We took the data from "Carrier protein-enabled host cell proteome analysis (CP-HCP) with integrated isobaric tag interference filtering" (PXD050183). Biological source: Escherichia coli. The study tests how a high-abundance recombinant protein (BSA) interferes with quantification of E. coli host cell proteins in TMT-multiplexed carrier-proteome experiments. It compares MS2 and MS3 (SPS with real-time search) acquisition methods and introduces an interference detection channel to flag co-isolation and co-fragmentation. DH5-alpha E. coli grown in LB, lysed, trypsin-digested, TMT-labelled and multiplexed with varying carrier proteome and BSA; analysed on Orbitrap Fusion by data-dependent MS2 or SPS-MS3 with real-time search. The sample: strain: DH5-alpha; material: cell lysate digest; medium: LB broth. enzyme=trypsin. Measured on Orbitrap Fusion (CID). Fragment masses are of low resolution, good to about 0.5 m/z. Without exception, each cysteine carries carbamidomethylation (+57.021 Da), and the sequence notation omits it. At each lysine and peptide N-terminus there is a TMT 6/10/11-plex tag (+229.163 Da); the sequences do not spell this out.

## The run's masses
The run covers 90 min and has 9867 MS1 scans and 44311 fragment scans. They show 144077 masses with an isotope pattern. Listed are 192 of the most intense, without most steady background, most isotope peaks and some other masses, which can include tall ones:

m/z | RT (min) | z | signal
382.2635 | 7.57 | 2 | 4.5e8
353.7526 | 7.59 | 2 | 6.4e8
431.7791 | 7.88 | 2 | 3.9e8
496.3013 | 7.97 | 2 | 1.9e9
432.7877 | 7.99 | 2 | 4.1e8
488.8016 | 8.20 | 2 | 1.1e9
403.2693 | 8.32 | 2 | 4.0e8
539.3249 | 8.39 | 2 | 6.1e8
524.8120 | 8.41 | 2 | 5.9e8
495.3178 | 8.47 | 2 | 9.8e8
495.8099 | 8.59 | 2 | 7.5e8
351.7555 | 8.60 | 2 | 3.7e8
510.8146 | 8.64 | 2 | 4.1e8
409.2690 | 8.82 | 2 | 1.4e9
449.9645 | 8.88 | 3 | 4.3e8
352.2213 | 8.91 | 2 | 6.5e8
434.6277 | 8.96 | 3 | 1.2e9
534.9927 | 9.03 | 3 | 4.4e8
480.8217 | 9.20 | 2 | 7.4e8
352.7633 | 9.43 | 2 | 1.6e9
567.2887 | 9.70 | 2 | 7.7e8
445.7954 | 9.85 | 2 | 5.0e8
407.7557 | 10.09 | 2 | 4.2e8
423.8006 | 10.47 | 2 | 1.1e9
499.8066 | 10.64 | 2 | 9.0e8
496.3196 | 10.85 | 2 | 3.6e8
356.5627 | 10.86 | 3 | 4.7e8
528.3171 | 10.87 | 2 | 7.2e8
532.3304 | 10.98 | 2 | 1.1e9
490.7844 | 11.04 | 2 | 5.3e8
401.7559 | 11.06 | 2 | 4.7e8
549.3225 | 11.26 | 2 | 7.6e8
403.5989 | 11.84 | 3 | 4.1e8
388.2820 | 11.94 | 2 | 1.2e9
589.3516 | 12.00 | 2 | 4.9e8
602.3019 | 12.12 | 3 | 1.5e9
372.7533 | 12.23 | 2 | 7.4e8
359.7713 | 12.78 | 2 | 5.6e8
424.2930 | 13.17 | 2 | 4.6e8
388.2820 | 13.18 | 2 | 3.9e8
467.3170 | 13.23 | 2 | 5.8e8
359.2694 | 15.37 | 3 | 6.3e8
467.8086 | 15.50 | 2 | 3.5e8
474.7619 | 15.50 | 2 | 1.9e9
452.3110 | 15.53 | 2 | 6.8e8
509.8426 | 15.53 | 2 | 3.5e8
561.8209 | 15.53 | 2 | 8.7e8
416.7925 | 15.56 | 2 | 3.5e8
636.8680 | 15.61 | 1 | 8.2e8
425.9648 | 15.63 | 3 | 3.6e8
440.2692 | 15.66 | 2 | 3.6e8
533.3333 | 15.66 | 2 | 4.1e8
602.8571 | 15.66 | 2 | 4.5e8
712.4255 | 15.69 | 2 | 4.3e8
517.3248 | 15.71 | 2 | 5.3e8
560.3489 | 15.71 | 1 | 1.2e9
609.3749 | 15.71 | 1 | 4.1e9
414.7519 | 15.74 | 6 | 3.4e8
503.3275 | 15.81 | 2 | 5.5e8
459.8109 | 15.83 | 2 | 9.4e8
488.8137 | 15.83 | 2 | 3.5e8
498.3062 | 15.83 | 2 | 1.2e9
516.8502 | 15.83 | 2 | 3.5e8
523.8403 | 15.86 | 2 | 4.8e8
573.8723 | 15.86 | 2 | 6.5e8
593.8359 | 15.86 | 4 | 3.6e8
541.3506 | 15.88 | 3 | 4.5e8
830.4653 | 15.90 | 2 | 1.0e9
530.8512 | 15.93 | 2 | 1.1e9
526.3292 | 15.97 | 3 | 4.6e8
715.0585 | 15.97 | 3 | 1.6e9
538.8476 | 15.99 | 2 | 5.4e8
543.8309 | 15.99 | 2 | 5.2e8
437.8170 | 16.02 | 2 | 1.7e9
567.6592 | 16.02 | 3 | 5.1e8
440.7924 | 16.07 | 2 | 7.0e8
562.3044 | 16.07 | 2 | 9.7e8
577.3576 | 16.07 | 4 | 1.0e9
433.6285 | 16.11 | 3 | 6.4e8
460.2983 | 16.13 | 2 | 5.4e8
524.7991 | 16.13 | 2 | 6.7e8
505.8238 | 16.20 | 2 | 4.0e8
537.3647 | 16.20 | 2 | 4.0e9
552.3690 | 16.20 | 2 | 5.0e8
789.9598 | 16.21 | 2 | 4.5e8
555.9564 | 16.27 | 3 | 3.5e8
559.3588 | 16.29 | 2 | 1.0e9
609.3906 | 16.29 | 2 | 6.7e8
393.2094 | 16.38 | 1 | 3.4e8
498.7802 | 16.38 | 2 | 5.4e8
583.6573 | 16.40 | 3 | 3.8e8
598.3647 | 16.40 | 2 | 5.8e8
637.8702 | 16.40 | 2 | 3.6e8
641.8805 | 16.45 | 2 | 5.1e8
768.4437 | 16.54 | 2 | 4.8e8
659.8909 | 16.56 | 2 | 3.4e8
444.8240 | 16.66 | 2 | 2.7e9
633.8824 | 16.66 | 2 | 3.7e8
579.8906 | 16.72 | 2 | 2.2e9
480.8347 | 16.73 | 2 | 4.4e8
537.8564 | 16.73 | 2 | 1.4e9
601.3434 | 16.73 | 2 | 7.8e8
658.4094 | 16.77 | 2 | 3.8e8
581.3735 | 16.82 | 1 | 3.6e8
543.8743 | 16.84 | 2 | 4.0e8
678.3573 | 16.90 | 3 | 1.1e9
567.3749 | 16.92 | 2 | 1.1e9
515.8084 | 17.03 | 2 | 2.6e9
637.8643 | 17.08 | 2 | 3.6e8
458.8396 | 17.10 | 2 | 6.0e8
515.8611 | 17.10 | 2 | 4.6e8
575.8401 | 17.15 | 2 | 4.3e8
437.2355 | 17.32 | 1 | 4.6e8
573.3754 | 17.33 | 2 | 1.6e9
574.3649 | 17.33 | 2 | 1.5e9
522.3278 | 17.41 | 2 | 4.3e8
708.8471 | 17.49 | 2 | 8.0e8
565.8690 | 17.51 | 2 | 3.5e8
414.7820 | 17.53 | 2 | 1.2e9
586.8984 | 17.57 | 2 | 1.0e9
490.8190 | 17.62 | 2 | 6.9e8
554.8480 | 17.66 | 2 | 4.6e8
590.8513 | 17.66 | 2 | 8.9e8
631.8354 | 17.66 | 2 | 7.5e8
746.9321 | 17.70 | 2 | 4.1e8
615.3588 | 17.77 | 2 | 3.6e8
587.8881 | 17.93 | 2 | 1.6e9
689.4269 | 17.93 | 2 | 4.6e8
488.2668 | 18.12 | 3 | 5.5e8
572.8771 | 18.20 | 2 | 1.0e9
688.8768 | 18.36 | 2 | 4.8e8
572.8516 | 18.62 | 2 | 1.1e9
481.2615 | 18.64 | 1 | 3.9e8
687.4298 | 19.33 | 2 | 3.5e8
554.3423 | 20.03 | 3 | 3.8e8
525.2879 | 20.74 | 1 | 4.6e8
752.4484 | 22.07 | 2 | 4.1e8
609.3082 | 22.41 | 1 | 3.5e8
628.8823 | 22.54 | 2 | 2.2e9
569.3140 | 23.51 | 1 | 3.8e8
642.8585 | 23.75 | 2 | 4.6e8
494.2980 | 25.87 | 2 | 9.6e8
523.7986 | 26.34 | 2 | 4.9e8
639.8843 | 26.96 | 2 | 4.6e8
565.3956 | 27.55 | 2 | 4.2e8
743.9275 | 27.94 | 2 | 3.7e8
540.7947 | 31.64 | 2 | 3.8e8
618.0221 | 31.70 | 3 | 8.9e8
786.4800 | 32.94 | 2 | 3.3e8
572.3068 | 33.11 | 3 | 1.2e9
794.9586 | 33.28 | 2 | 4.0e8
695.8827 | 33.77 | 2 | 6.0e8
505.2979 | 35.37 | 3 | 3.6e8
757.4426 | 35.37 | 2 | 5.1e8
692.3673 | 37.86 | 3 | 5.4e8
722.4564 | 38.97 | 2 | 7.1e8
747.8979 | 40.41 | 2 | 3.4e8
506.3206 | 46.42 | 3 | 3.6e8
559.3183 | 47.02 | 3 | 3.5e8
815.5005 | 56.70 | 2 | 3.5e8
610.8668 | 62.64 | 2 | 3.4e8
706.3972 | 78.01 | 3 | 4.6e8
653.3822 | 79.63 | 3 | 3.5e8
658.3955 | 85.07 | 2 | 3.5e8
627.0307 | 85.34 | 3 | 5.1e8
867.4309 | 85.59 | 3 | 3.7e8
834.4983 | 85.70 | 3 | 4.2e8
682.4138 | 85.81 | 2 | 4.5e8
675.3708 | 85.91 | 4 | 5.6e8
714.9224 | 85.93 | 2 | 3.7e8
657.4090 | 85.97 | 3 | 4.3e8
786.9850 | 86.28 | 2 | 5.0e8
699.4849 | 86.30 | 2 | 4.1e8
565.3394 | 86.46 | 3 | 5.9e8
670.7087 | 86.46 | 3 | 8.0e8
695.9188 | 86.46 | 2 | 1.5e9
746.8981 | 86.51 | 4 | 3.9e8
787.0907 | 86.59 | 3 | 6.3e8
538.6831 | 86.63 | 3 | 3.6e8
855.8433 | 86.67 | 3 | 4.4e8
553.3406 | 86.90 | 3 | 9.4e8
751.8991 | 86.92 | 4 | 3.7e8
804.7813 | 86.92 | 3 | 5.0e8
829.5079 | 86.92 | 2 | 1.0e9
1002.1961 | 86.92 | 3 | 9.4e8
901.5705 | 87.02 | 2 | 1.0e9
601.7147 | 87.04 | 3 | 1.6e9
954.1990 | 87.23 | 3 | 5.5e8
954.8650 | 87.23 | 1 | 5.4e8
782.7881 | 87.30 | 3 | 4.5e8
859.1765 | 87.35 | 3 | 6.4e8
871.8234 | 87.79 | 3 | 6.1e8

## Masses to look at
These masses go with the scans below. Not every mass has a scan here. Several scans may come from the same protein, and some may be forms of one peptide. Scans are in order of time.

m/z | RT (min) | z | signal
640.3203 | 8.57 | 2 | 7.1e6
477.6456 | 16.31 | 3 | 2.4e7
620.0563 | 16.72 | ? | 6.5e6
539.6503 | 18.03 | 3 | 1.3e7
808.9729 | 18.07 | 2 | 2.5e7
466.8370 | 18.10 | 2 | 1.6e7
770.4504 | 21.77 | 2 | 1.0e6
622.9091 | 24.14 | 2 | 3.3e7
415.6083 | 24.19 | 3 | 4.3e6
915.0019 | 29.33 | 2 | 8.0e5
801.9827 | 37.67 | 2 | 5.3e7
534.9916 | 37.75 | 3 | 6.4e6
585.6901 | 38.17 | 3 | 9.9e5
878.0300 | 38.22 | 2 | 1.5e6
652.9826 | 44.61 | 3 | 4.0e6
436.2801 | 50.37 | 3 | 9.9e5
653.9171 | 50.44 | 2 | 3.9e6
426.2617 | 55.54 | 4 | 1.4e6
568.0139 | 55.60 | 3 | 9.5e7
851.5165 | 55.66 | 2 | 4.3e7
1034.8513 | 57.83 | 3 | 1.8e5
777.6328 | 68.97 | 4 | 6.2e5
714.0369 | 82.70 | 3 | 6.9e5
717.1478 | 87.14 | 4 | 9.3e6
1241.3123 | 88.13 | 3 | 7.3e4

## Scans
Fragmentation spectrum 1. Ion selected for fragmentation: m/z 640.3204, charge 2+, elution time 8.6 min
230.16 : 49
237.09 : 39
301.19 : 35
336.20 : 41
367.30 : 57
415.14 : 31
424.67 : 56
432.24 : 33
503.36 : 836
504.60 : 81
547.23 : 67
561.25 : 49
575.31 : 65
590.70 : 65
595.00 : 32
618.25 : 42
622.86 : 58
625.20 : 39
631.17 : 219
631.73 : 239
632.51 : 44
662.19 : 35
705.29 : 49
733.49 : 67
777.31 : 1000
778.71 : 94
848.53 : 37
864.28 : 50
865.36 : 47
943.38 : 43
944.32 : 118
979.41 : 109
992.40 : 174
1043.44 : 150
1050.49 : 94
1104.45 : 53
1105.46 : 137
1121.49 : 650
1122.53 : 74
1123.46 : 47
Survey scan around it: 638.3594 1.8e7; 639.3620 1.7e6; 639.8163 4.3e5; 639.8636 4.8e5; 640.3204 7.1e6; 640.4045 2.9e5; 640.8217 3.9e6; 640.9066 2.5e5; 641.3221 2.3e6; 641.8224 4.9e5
Fragment matches: 503.36 (y4) | 618.25 (y5) | 705.29 (y6) | 979.41 (y8) | 301.19 (b1) | 415.14 (b2) | 575.31 (b3) | 662.19 (b4) | 777.31 (b5) | 864.28 (b6) | 992.40 (b7) | 1105.46 (b8) | 547.23 (a3) | 631.17 (prec-H2O²⁺)
Proposed peptides:
#1 ANCSDSQLR, probability 99%

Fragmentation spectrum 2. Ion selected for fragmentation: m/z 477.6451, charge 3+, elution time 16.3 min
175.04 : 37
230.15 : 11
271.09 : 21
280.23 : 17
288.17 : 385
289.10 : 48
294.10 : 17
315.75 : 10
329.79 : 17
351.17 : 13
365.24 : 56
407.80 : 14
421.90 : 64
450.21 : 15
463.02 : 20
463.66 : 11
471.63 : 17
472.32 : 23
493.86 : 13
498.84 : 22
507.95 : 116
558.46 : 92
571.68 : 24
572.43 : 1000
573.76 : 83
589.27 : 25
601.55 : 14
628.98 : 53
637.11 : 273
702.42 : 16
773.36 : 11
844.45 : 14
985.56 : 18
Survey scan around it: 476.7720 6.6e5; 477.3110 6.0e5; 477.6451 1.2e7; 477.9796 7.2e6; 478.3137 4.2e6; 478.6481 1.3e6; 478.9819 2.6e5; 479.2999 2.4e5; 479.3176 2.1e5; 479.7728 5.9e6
Fragment matches: 175.04 (y1) | 288.17 (y2) | 589.27 (y5) | 702.42 (y6) | 844.45 (y8) | 365.24 (b3²⁺) | 421.90 (b4²⁺) | 472.32 (b5²⁺) | 507.95 (b6²⁺) | 572.43 (b7²⁺) | 628.98 (b8²⁺) | 271.09 (y2-NH3) | 498.84 (b6-H2O²⁺)
Proposed peptides:
#1 KAAITAEIR, probability 99%

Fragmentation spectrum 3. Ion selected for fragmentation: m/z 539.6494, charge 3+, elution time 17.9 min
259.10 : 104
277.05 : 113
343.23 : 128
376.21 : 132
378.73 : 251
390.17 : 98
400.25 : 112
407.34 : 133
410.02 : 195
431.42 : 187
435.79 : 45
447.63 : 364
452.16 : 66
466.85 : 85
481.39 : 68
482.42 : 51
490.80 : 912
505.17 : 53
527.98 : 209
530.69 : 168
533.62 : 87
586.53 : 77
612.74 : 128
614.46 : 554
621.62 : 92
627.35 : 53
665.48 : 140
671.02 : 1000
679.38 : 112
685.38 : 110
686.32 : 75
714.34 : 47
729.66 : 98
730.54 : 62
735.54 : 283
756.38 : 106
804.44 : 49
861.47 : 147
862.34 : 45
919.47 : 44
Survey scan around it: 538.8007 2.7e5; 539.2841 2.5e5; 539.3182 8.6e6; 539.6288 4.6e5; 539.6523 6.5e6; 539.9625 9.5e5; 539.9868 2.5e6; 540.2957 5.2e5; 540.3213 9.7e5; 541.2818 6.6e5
Fragment matches: 277.05 (y2) | 390.17 (y3) | 804.44 (y5) | 861.47 (y6) | 431.42 (y6²⁺) | 466.85 (y7²⁺) | 685.38 (b5) | 343.23 (b5²⁺) | 756.38 (b6) | 378.73 (b6²⁺) | 407.34 (b7²⁺) | 435.79 (b8²⁺) | 671.02 (b10²⁺) | 735.54 (b11²⁺) | 259.10 (y2-H2O) | 614.46 (b9²⁺ or b4) | 533.62 (prec-H2O³⁺) | 862.34 (y6 13C)
Proposed peptides:
#1 AAIEAAGGKIEE, probability 99%

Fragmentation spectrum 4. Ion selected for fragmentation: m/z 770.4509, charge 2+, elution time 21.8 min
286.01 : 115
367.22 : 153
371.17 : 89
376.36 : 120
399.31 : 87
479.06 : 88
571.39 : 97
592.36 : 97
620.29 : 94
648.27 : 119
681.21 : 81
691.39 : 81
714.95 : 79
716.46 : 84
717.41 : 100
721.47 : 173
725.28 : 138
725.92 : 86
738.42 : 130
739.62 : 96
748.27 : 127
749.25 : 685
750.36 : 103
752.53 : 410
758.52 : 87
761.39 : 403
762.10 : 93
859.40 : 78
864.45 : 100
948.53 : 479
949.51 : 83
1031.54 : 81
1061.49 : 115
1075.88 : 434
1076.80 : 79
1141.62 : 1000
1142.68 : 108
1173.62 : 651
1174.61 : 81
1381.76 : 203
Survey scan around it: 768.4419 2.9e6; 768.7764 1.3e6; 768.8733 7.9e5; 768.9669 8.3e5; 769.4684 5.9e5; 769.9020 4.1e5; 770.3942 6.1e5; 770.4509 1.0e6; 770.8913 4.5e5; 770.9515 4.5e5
Fragment matches: 376.36 (y1) | 1173.62 (y8) | 367.22 (b1) | 716.46 (y4-NH3) | 864.45 (y5 or b6) | 761.39 (prec-H2O²⁺) | 1174.61 (y8 13C)
Proposed peptides:
#1 HPLVMGNWK, probability 98%

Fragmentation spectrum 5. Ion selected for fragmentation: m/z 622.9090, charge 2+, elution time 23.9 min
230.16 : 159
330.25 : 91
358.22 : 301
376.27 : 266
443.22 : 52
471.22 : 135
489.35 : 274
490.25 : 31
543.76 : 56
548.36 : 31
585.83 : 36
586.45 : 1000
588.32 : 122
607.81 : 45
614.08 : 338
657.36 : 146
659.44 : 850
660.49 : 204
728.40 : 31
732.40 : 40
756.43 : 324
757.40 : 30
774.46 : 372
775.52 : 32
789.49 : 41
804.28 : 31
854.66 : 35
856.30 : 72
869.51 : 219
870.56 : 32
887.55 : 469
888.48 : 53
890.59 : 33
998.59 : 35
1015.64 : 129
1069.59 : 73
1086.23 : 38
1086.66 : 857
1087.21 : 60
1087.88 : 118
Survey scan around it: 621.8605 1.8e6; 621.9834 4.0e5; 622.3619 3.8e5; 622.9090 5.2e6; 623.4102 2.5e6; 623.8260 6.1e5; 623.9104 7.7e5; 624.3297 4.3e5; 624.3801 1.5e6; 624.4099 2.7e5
Fragment matches: 376.27 (y1) | 489.35 (y2) | 588.32 (y3) | 659.44 (y4) | 774.46 (y5) | 887.55 (y6) | 358.22 (b1) | 471.22 (b2) | 586.45 (b3) | 657.36 (b4) | 756.43 (b5) | 869.51 (b6) | 330.25 (a1) | 443.22 (a2) | 728.40 (a5) | 614.08 (prec-H2O²⁺) | 490.25 (y2 13C) | 660.49 (y4 13C) | 775.52 (y5 13C) | 888.48 (y6 13C)
Proposed peptides:
#1 QIDAVLK, probability 99%

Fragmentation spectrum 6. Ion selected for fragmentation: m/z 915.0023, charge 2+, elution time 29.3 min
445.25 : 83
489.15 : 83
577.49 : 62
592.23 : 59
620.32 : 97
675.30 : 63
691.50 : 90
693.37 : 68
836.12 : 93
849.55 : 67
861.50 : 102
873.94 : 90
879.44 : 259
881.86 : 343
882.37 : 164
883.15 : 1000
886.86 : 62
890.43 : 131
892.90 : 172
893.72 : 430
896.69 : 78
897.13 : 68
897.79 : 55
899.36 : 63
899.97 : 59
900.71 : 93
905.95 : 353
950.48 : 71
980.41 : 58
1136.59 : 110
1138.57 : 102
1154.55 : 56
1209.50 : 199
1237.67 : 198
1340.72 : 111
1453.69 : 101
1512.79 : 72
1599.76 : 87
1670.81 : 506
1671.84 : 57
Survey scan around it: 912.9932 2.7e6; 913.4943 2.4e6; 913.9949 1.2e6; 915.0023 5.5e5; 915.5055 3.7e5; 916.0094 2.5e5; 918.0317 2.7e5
Fragment matches: 620.32 (y3) | 691.50 (y4) | 849.55 (y6) | 950.48 (y7) | 1136.59 (y9) | 1237.67 (y10) | 1512.79 (y13) | 445.25 (b3) | 592.23 (b4) | 693.37 (b5) | 879.44 (b7) | 980.41 (b8) | 1138.57 (b10) | 1209.50 (b11) | 1340.72 (b12) | 1453.69 (b13) | 675.30 (b5-H2O) | 861.50 (b7-H2O) | 905.95 (prec-H2O²⁺)
Proposed peptides:
#1 SGAFTGETSAAMLK, probability 99%

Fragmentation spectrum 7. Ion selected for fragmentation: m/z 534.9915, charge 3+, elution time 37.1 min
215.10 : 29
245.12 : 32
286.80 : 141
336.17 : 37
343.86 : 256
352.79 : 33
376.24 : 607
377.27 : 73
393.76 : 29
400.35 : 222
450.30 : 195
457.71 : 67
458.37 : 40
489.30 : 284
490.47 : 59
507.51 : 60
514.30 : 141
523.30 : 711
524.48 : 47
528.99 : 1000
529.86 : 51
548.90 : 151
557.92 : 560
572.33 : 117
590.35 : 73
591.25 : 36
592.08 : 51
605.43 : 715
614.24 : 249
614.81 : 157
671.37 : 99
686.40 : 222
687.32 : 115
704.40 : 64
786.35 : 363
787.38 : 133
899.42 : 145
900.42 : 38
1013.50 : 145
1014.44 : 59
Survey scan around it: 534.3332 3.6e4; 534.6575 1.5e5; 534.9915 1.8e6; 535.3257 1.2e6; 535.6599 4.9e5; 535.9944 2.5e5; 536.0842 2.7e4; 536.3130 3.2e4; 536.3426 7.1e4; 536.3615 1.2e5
Fragment matches: 376.24 (y1) | 489.30 (y2) | 245.12 (y2²⁺) | 590.35 (y3) | 704.40 (y4) | 352.79 (y4²⁺) | 572.33 (b4) | 671.37 (b5) | 336.17 (b5²⁺) | 786.35 (b6) | 393.76 (b6²⁺) | 899.42 (b7) | 450.30 (b7²⁺) | 1013.50 (b8) | 557.92 (b9²⁺) | 614.81 (b10²⁺) | 686.40 (y4-H2O) | 400.35 (y5-H2O²⁺) | 457.71 (y6-H2O²⁺) | 548.90 (b9-H2O²⁺) | 605.43 (b10-H2O²⁺) | 286.80 (b4²⁺ or y3-H2O²⁺) | 528.99 (prec-H2O³⁺) | 377.27 (y1 13C) | 490.47 (y2 13C) | 591.25 (y3 13C) | 687.32 (y4-H2O 13C) | 787.38 (b6 13C) | 900.42 (b7 13C) | 1014.44 (b8 13C)
Proposed peptides:
#1 EGGVVDLNTLK, probability 99%

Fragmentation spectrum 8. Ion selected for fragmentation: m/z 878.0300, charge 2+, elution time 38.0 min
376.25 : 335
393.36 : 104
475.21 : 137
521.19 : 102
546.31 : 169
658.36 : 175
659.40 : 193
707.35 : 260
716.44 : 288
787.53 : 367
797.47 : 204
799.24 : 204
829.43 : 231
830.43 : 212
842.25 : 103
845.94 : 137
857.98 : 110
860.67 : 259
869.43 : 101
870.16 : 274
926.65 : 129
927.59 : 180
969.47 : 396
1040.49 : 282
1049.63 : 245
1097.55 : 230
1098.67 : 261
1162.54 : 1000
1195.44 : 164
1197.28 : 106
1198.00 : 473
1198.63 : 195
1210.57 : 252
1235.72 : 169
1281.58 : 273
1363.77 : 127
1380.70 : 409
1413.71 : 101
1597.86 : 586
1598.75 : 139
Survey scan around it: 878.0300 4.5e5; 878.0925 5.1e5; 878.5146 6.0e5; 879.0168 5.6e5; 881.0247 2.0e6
Fragment matches: 376.25 (y1) | 926.65 (y6) | 1040.49 (y7) | 521.19 (y7²⁺) | 1097.55 (y8) | 658.36 (b4) | 829.43 (y5 or b6)
Proposed peptides:
#1 IAEDGNPQVLIK, probability 99%

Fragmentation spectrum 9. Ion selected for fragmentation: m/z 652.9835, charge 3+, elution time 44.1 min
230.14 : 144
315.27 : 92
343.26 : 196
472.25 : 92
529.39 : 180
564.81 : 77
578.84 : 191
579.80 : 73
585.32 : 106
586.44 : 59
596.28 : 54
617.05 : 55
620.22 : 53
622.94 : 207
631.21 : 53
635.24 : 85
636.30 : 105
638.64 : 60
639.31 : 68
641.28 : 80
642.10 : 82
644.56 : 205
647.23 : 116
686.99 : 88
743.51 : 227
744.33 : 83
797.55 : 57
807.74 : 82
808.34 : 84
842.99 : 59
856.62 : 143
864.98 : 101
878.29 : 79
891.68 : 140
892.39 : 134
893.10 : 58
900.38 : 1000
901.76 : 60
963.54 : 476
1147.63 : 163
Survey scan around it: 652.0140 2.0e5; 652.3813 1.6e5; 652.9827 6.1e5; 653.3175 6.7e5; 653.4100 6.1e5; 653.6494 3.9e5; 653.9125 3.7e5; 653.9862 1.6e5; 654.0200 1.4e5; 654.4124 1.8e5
Fragment matches: 564.81 (y9²⁺) | 808.34 (y14²⁺) | 343.26 (b1) | 856.62 (b13²⁺) | 892.39 (b14²⁺) | 472.25 (y4-NH3) | 315.27 (a1 or b4²⁺) | 647.23 (prec-H2O³⁺)
Proposed peptides:
#1 INGDSLTQYCSENAR, probability 50%
#2 something unlisted, probability 50%

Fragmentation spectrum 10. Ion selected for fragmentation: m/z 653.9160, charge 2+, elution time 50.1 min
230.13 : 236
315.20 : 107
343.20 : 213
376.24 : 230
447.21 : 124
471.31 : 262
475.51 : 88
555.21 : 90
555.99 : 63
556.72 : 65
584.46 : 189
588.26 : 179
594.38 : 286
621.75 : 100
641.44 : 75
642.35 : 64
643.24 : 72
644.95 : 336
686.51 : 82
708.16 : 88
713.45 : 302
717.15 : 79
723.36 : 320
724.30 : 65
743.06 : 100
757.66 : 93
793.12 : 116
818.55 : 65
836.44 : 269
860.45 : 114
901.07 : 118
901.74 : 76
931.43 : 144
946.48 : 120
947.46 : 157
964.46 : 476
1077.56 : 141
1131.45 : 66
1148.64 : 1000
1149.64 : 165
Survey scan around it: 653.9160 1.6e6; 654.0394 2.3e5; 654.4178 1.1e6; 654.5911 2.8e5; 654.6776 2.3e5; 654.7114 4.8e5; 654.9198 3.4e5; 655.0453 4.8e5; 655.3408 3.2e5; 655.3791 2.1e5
Fragment matches: 376.24 (y1) | 447.21 (y2) | 594.38 (y3) | 723.36 (y4) | 836.44 (y5) | 964.46 (y6) | 343.20 (b1) | 471.31 (b2) | 584.46 (b3) | 713.45 (b4) | 860.45 (b5) | 931.43 (b6) | 818.55 (y5-H2O) | 946.48 (y6-H2O) | 947.46 (y6-NH3) | 315.20 (a1) | 644.95 (prec-H2O²⁺) | 724.30 (y4 13C)
Proposed peptides:
#1 IQIEFAK, probability 99%

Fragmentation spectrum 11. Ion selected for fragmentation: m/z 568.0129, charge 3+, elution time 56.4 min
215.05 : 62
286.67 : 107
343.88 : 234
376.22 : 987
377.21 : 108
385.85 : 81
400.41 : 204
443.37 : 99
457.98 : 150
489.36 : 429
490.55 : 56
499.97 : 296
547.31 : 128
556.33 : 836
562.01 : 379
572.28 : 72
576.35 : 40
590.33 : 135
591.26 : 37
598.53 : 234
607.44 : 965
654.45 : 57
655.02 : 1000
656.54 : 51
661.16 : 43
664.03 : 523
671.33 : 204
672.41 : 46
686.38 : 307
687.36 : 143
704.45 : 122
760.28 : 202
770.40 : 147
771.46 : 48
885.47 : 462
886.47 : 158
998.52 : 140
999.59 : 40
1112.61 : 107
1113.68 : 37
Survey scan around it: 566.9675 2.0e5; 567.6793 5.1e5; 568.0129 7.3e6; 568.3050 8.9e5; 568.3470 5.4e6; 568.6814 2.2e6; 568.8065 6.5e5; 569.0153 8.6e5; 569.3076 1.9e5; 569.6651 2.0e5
Compared with scan 7, the neutral mass is about 99.06 Da heavier. Shared peaks include that scan's y1, y2, y3 and y4. Shifted by that mass, divided by the ion's charge: scan 7's b4 to 671.33 (b5 here), b5 to 770.40 (b6 here), b5²⁺ to 385.85 (b6²⁺ here), b6 to 885.47 (b7 here), b6²⁺ to 443.37 (b7²⁺ here).
Fragment matches: 376.22 (y1) | 489.36 (y2) | 590.33 (y3) | 704.45 (y4) | 572.28 (b4) | 671.33 (b5) | 770.40 (b6) | 385.85 (b6²⁺) | 885.47 (b7) | 443.37 (b7²⁺) | 998.52 (b8) | 499.97 (b8²⁺) | 1112.61 (b9) | 607.44 (b10²⁺) | 664.03 (b11²⁺) | 686.38 (y4-H2O) | 457.98 (y6-H2O²⁺) | 598.53 (b10-H2O²⁺) | 655.02 (b11-H2O²⁺) | 286.67 (b4²⁺ or y3-H2O²⁺) | 562.01 (prec-H2O³⁺) | 377.21 (y1 13C) | 490.55 (y2 13C) | 591.26 (y3 13C) | 672.41 (b5 13C) | 771.46 (b6 13C) | 886.47 (b7 13C) | 999.59 (b8 13C) | 1113.68 (b9 13C)
Proposed peptides:
#1 VEGGVVDLNTLK, probability 99%

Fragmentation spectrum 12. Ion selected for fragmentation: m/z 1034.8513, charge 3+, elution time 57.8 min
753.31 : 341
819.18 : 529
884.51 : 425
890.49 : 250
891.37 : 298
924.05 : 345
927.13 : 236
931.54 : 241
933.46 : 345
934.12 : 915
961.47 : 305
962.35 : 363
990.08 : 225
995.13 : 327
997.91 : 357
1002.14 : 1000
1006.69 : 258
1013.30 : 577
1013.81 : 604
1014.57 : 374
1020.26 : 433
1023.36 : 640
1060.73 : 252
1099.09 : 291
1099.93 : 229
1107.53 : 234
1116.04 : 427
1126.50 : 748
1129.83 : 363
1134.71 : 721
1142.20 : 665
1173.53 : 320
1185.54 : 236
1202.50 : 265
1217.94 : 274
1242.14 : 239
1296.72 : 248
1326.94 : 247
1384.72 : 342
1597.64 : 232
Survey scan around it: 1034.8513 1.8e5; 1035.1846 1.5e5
Fragment matches: 819.18 (y9) | 890.49 (y10) | 961.47 (y11) | 1202.50 (y25²⁺) | 1126.50 (b9) | 753.31 (b12²⁺) | 933.46 (b16²⁺) | 962.35 (b17²⁺) | 1142.20 (b21²⁺)
Proposed peptides:
#1 GNPTVEAEVHLEGGFVGM[+15.9949]AAAPSGASTGSR via the M+1 peak, probability 90%

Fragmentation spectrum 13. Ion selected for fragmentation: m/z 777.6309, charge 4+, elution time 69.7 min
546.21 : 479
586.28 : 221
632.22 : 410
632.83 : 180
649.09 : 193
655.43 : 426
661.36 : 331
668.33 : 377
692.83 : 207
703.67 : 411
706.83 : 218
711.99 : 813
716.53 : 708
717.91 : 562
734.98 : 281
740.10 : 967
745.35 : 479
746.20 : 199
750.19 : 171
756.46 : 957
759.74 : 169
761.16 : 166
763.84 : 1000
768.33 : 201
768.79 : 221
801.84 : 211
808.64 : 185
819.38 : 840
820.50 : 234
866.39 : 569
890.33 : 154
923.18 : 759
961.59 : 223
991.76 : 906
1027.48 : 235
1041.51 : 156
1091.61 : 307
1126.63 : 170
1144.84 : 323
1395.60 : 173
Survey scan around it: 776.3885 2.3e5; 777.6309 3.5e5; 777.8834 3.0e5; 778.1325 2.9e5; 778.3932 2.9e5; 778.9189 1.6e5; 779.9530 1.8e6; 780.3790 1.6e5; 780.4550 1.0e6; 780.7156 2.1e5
Fragment matches: 819.38 (y9) | 890.33 (y10) | 961.59 (y11) | 866.39 (y19²⁺) | 923.18 (y20²⁺) | 991.76 (y21²⁺) | 661.36 (y21³⁺) | 761.16 (y24³⁺) | 1027.48 (b8) | 1126.63 (b9) | 632.22 (b10²⁺) | 1144.84 (b21²⁺) | 1395.60 (b27²⁺) | 820.50 (y9 13C)
Proposed peptides:
#1 GNPTVEAEVHLEGGFVGMAAAPSGASTGSR with a sodium ion in place of a proton (+21.982 Da) (unlocalised), probability 40%
#2 something unlisted, probability 60%

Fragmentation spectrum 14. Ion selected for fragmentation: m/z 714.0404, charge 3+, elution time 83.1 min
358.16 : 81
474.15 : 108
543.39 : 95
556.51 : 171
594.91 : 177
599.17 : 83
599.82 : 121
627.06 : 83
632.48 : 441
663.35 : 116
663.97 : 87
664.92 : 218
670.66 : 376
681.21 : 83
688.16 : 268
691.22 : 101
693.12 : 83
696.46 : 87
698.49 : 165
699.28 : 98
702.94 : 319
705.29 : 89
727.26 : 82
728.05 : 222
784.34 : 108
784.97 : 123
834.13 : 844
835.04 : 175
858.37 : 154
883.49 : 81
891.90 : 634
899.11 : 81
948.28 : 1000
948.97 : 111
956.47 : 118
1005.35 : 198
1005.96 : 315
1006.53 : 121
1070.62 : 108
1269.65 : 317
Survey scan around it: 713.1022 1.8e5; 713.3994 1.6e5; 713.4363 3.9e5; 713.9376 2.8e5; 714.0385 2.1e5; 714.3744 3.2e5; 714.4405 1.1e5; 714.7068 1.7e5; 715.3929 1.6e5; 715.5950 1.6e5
Fragment matches: 474.15 (y4) | 599.17 (b9²⁺) | 663.35 (b11²⁺) | 727.26 (b12²⁺) | 784.34 (b13²⁺) | 834.13 (b14²⁺) | 948.28 (b16²⁺) | 1005.35 (b17²⁺) | 891.90 (y17²⁺ or b15²⁺)
Proposed peptides:
#1 EAEGSHIMLGAQNVDLNL, probability 99%

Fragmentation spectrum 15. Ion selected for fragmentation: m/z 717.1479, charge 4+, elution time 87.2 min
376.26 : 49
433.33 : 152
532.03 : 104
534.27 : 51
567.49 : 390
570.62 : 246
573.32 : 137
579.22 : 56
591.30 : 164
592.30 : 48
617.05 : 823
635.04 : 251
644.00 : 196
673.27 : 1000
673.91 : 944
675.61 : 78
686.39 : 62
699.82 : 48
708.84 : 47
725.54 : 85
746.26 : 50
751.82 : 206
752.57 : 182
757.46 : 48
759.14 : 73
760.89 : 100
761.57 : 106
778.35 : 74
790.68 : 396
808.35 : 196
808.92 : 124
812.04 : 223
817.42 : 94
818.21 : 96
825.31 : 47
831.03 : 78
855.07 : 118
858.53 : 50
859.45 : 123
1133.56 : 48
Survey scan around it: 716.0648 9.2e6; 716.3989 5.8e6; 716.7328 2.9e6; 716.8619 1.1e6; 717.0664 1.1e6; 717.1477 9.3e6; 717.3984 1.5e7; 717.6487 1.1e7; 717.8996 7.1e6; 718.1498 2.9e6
Fragment matches: 376.26 (y1) | 433.33 (y2) | 534.27 (y3) | 591.30 (y4) | 644.00 (y10²⁺) | 725.54 (y11²⁺) | 760.89 (y12²⁺) | 817.42 (y13²⁺) | 532.03 (b9²⁺) | 1133.56 (b10) | 567.49 (b10²⁺) | 617.05 (b11²⁺) | 673.27 (b12²⁺) | 708.84 (b13²⁺) | 790.68 (b14²⁺) | 855.07 (b15²⁺) | 573.32 (y4-H2O) | 686.39 (y5-H2O) | 757.46 (y6-H2O) | 859.45 (b7-NH3) | 699.82 (b13-H2O²⁺) | 808.92 (y13-NH3²⁺ or y13-H2O²⁺) | 592.30 (y4 13C)
Proposed peptides:
#1 TQGAAAFEGAVIAYEPVWAIGTGK, probability 90%

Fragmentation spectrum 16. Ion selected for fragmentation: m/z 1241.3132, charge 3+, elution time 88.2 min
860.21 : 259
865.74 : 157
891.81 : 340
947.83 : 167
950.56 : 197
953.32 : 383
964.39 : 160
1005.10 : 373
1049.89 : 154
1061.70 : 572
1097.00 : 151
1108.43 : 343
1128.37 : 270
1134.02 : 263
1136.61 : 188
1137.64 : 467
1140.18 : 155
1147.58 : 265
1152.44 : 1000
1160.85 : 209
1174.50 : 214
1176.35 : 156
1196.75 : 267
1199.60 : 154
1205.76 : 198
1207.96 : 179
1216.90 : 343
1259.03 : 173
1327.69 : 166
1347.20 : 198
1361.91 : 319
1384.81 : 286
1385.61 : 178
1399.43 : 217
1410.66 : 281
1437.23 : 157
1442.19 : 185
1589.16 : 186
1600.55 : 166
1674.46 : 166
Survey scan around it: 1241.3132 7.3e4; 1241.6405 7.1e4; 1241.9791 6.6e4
Fragment matches: 950.56 (y7) | 1136.61 (y9) | 953.32 (b7) | 891.81 (b15²⁺) | 947.83 (b16²⁺) | 1005.10 (b17²⁺) | 1061.70 (b18²⁺) | 1384.81 (y11 or y25²⁺)
Proposed peptides:
#1 EAEGSHIMLGAQNVDLNLSGAFTGETSAAMLK via the M+1 peak, probability 65%
#2 EAEGSHIMLGAQN[+0.9840]VDLNLSGAFTGETSAAMLK, probability 5%
#3 EAEGSHIMLGAQNVDLN[+0.9840]LSGAFTGETSAAMLK, probability 5%
#4 something unlisted, probability 25%

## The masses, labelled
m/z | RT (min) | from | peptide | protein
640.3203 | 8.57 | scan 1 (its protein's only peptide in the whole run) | ANCSDSQLR | yqjC (rests on one peptide)
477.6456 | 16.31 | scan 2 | KAAITAEIR | rplO
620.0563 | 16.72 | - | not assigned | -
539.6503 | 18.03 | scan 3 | AAIEAAGGKIEE | rplO
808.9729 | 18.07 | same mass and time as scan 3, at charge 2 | AAIEAAGGKIEE | rplO
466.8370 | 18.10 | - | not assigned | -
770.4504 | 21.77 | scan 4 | HPLVMGNWK | tpiA
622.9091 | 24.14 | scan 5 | QIDAVLK | tpiA
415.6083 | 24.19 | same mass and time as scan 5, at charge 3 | QIDAVLK | tpiA
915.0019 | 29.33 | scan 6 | SGAFTGETSAAMLK | tpiA
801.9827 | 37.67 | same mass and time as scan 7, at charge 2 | EGGVVDLNTLK | rplO
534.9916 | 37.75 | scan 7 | EGGVVDLNTLK | rplO
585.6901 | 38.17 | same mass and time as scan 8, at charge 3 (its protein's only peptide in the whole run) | IAEDGNPQVLIK | glnQ (rests on one peptide)
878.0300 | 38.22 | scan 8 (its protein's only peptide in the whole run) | IAEDGNPQVLIK | glnQ (rests on one peptide)
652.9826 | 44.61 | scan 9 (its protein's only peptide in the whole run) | INGDSLTQYCSENAR (uncertain) | yfdF, if the peptide is right (rests on one peptide)
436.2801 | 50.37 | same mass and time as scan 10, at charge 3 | IQIEFAK | rplO
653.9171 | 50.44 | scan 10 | IQIEFAK | rplO
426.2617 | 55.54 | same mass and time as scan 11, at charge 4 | VEGGVVDLNTLK | rplO
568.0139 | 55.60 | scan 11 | VEGGVVDLNTLK | rplO
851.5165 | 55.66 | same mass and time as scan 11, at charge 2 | VEGGVVDLNTLK | rplO
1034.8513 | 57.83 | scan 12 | GNPTVEAEVHLEGGFVGM[+15.9949]AAAPSGASTGSR via the M+1 peak | eno
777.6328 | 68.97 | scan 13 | GNPTVEAEVHLEGGFVGMAAAPSGASTGSR with a sodium ion in place of a proton (+21.982 Da); the site is not settled (only a guess) | eno, if the peptide is right
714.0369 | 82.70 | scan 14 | EAEGSHIMLGAQNVDLNL | tpiA
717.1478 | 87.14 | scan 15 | TQGAAAFEGAVIAYEPVWAIGTGK | tpiA
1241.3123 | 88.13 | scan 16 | EAEGSHIMLGAQNVDLNLSGAFTGETSAAMLK via the M+1 peak (uncertain) | tpiA, if the peptide is right

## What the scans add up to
- Scans 2, 3, 7, 10 and 11: 5 peptides of Large ribosomal subunit protein uL15 (rplO, P02413). These scans cover residues 70-78, 85-96, 103-109 and 133-144 of its 144 residues.
- Scans 4, 5, 6, 14 and 15: 5 peptides of Triosephosphate isomerase (tpiA, P0A860). These scans cover residues 3-11, 53-84 and 146-176 of its 255 residues. Scan 16 may belong here too.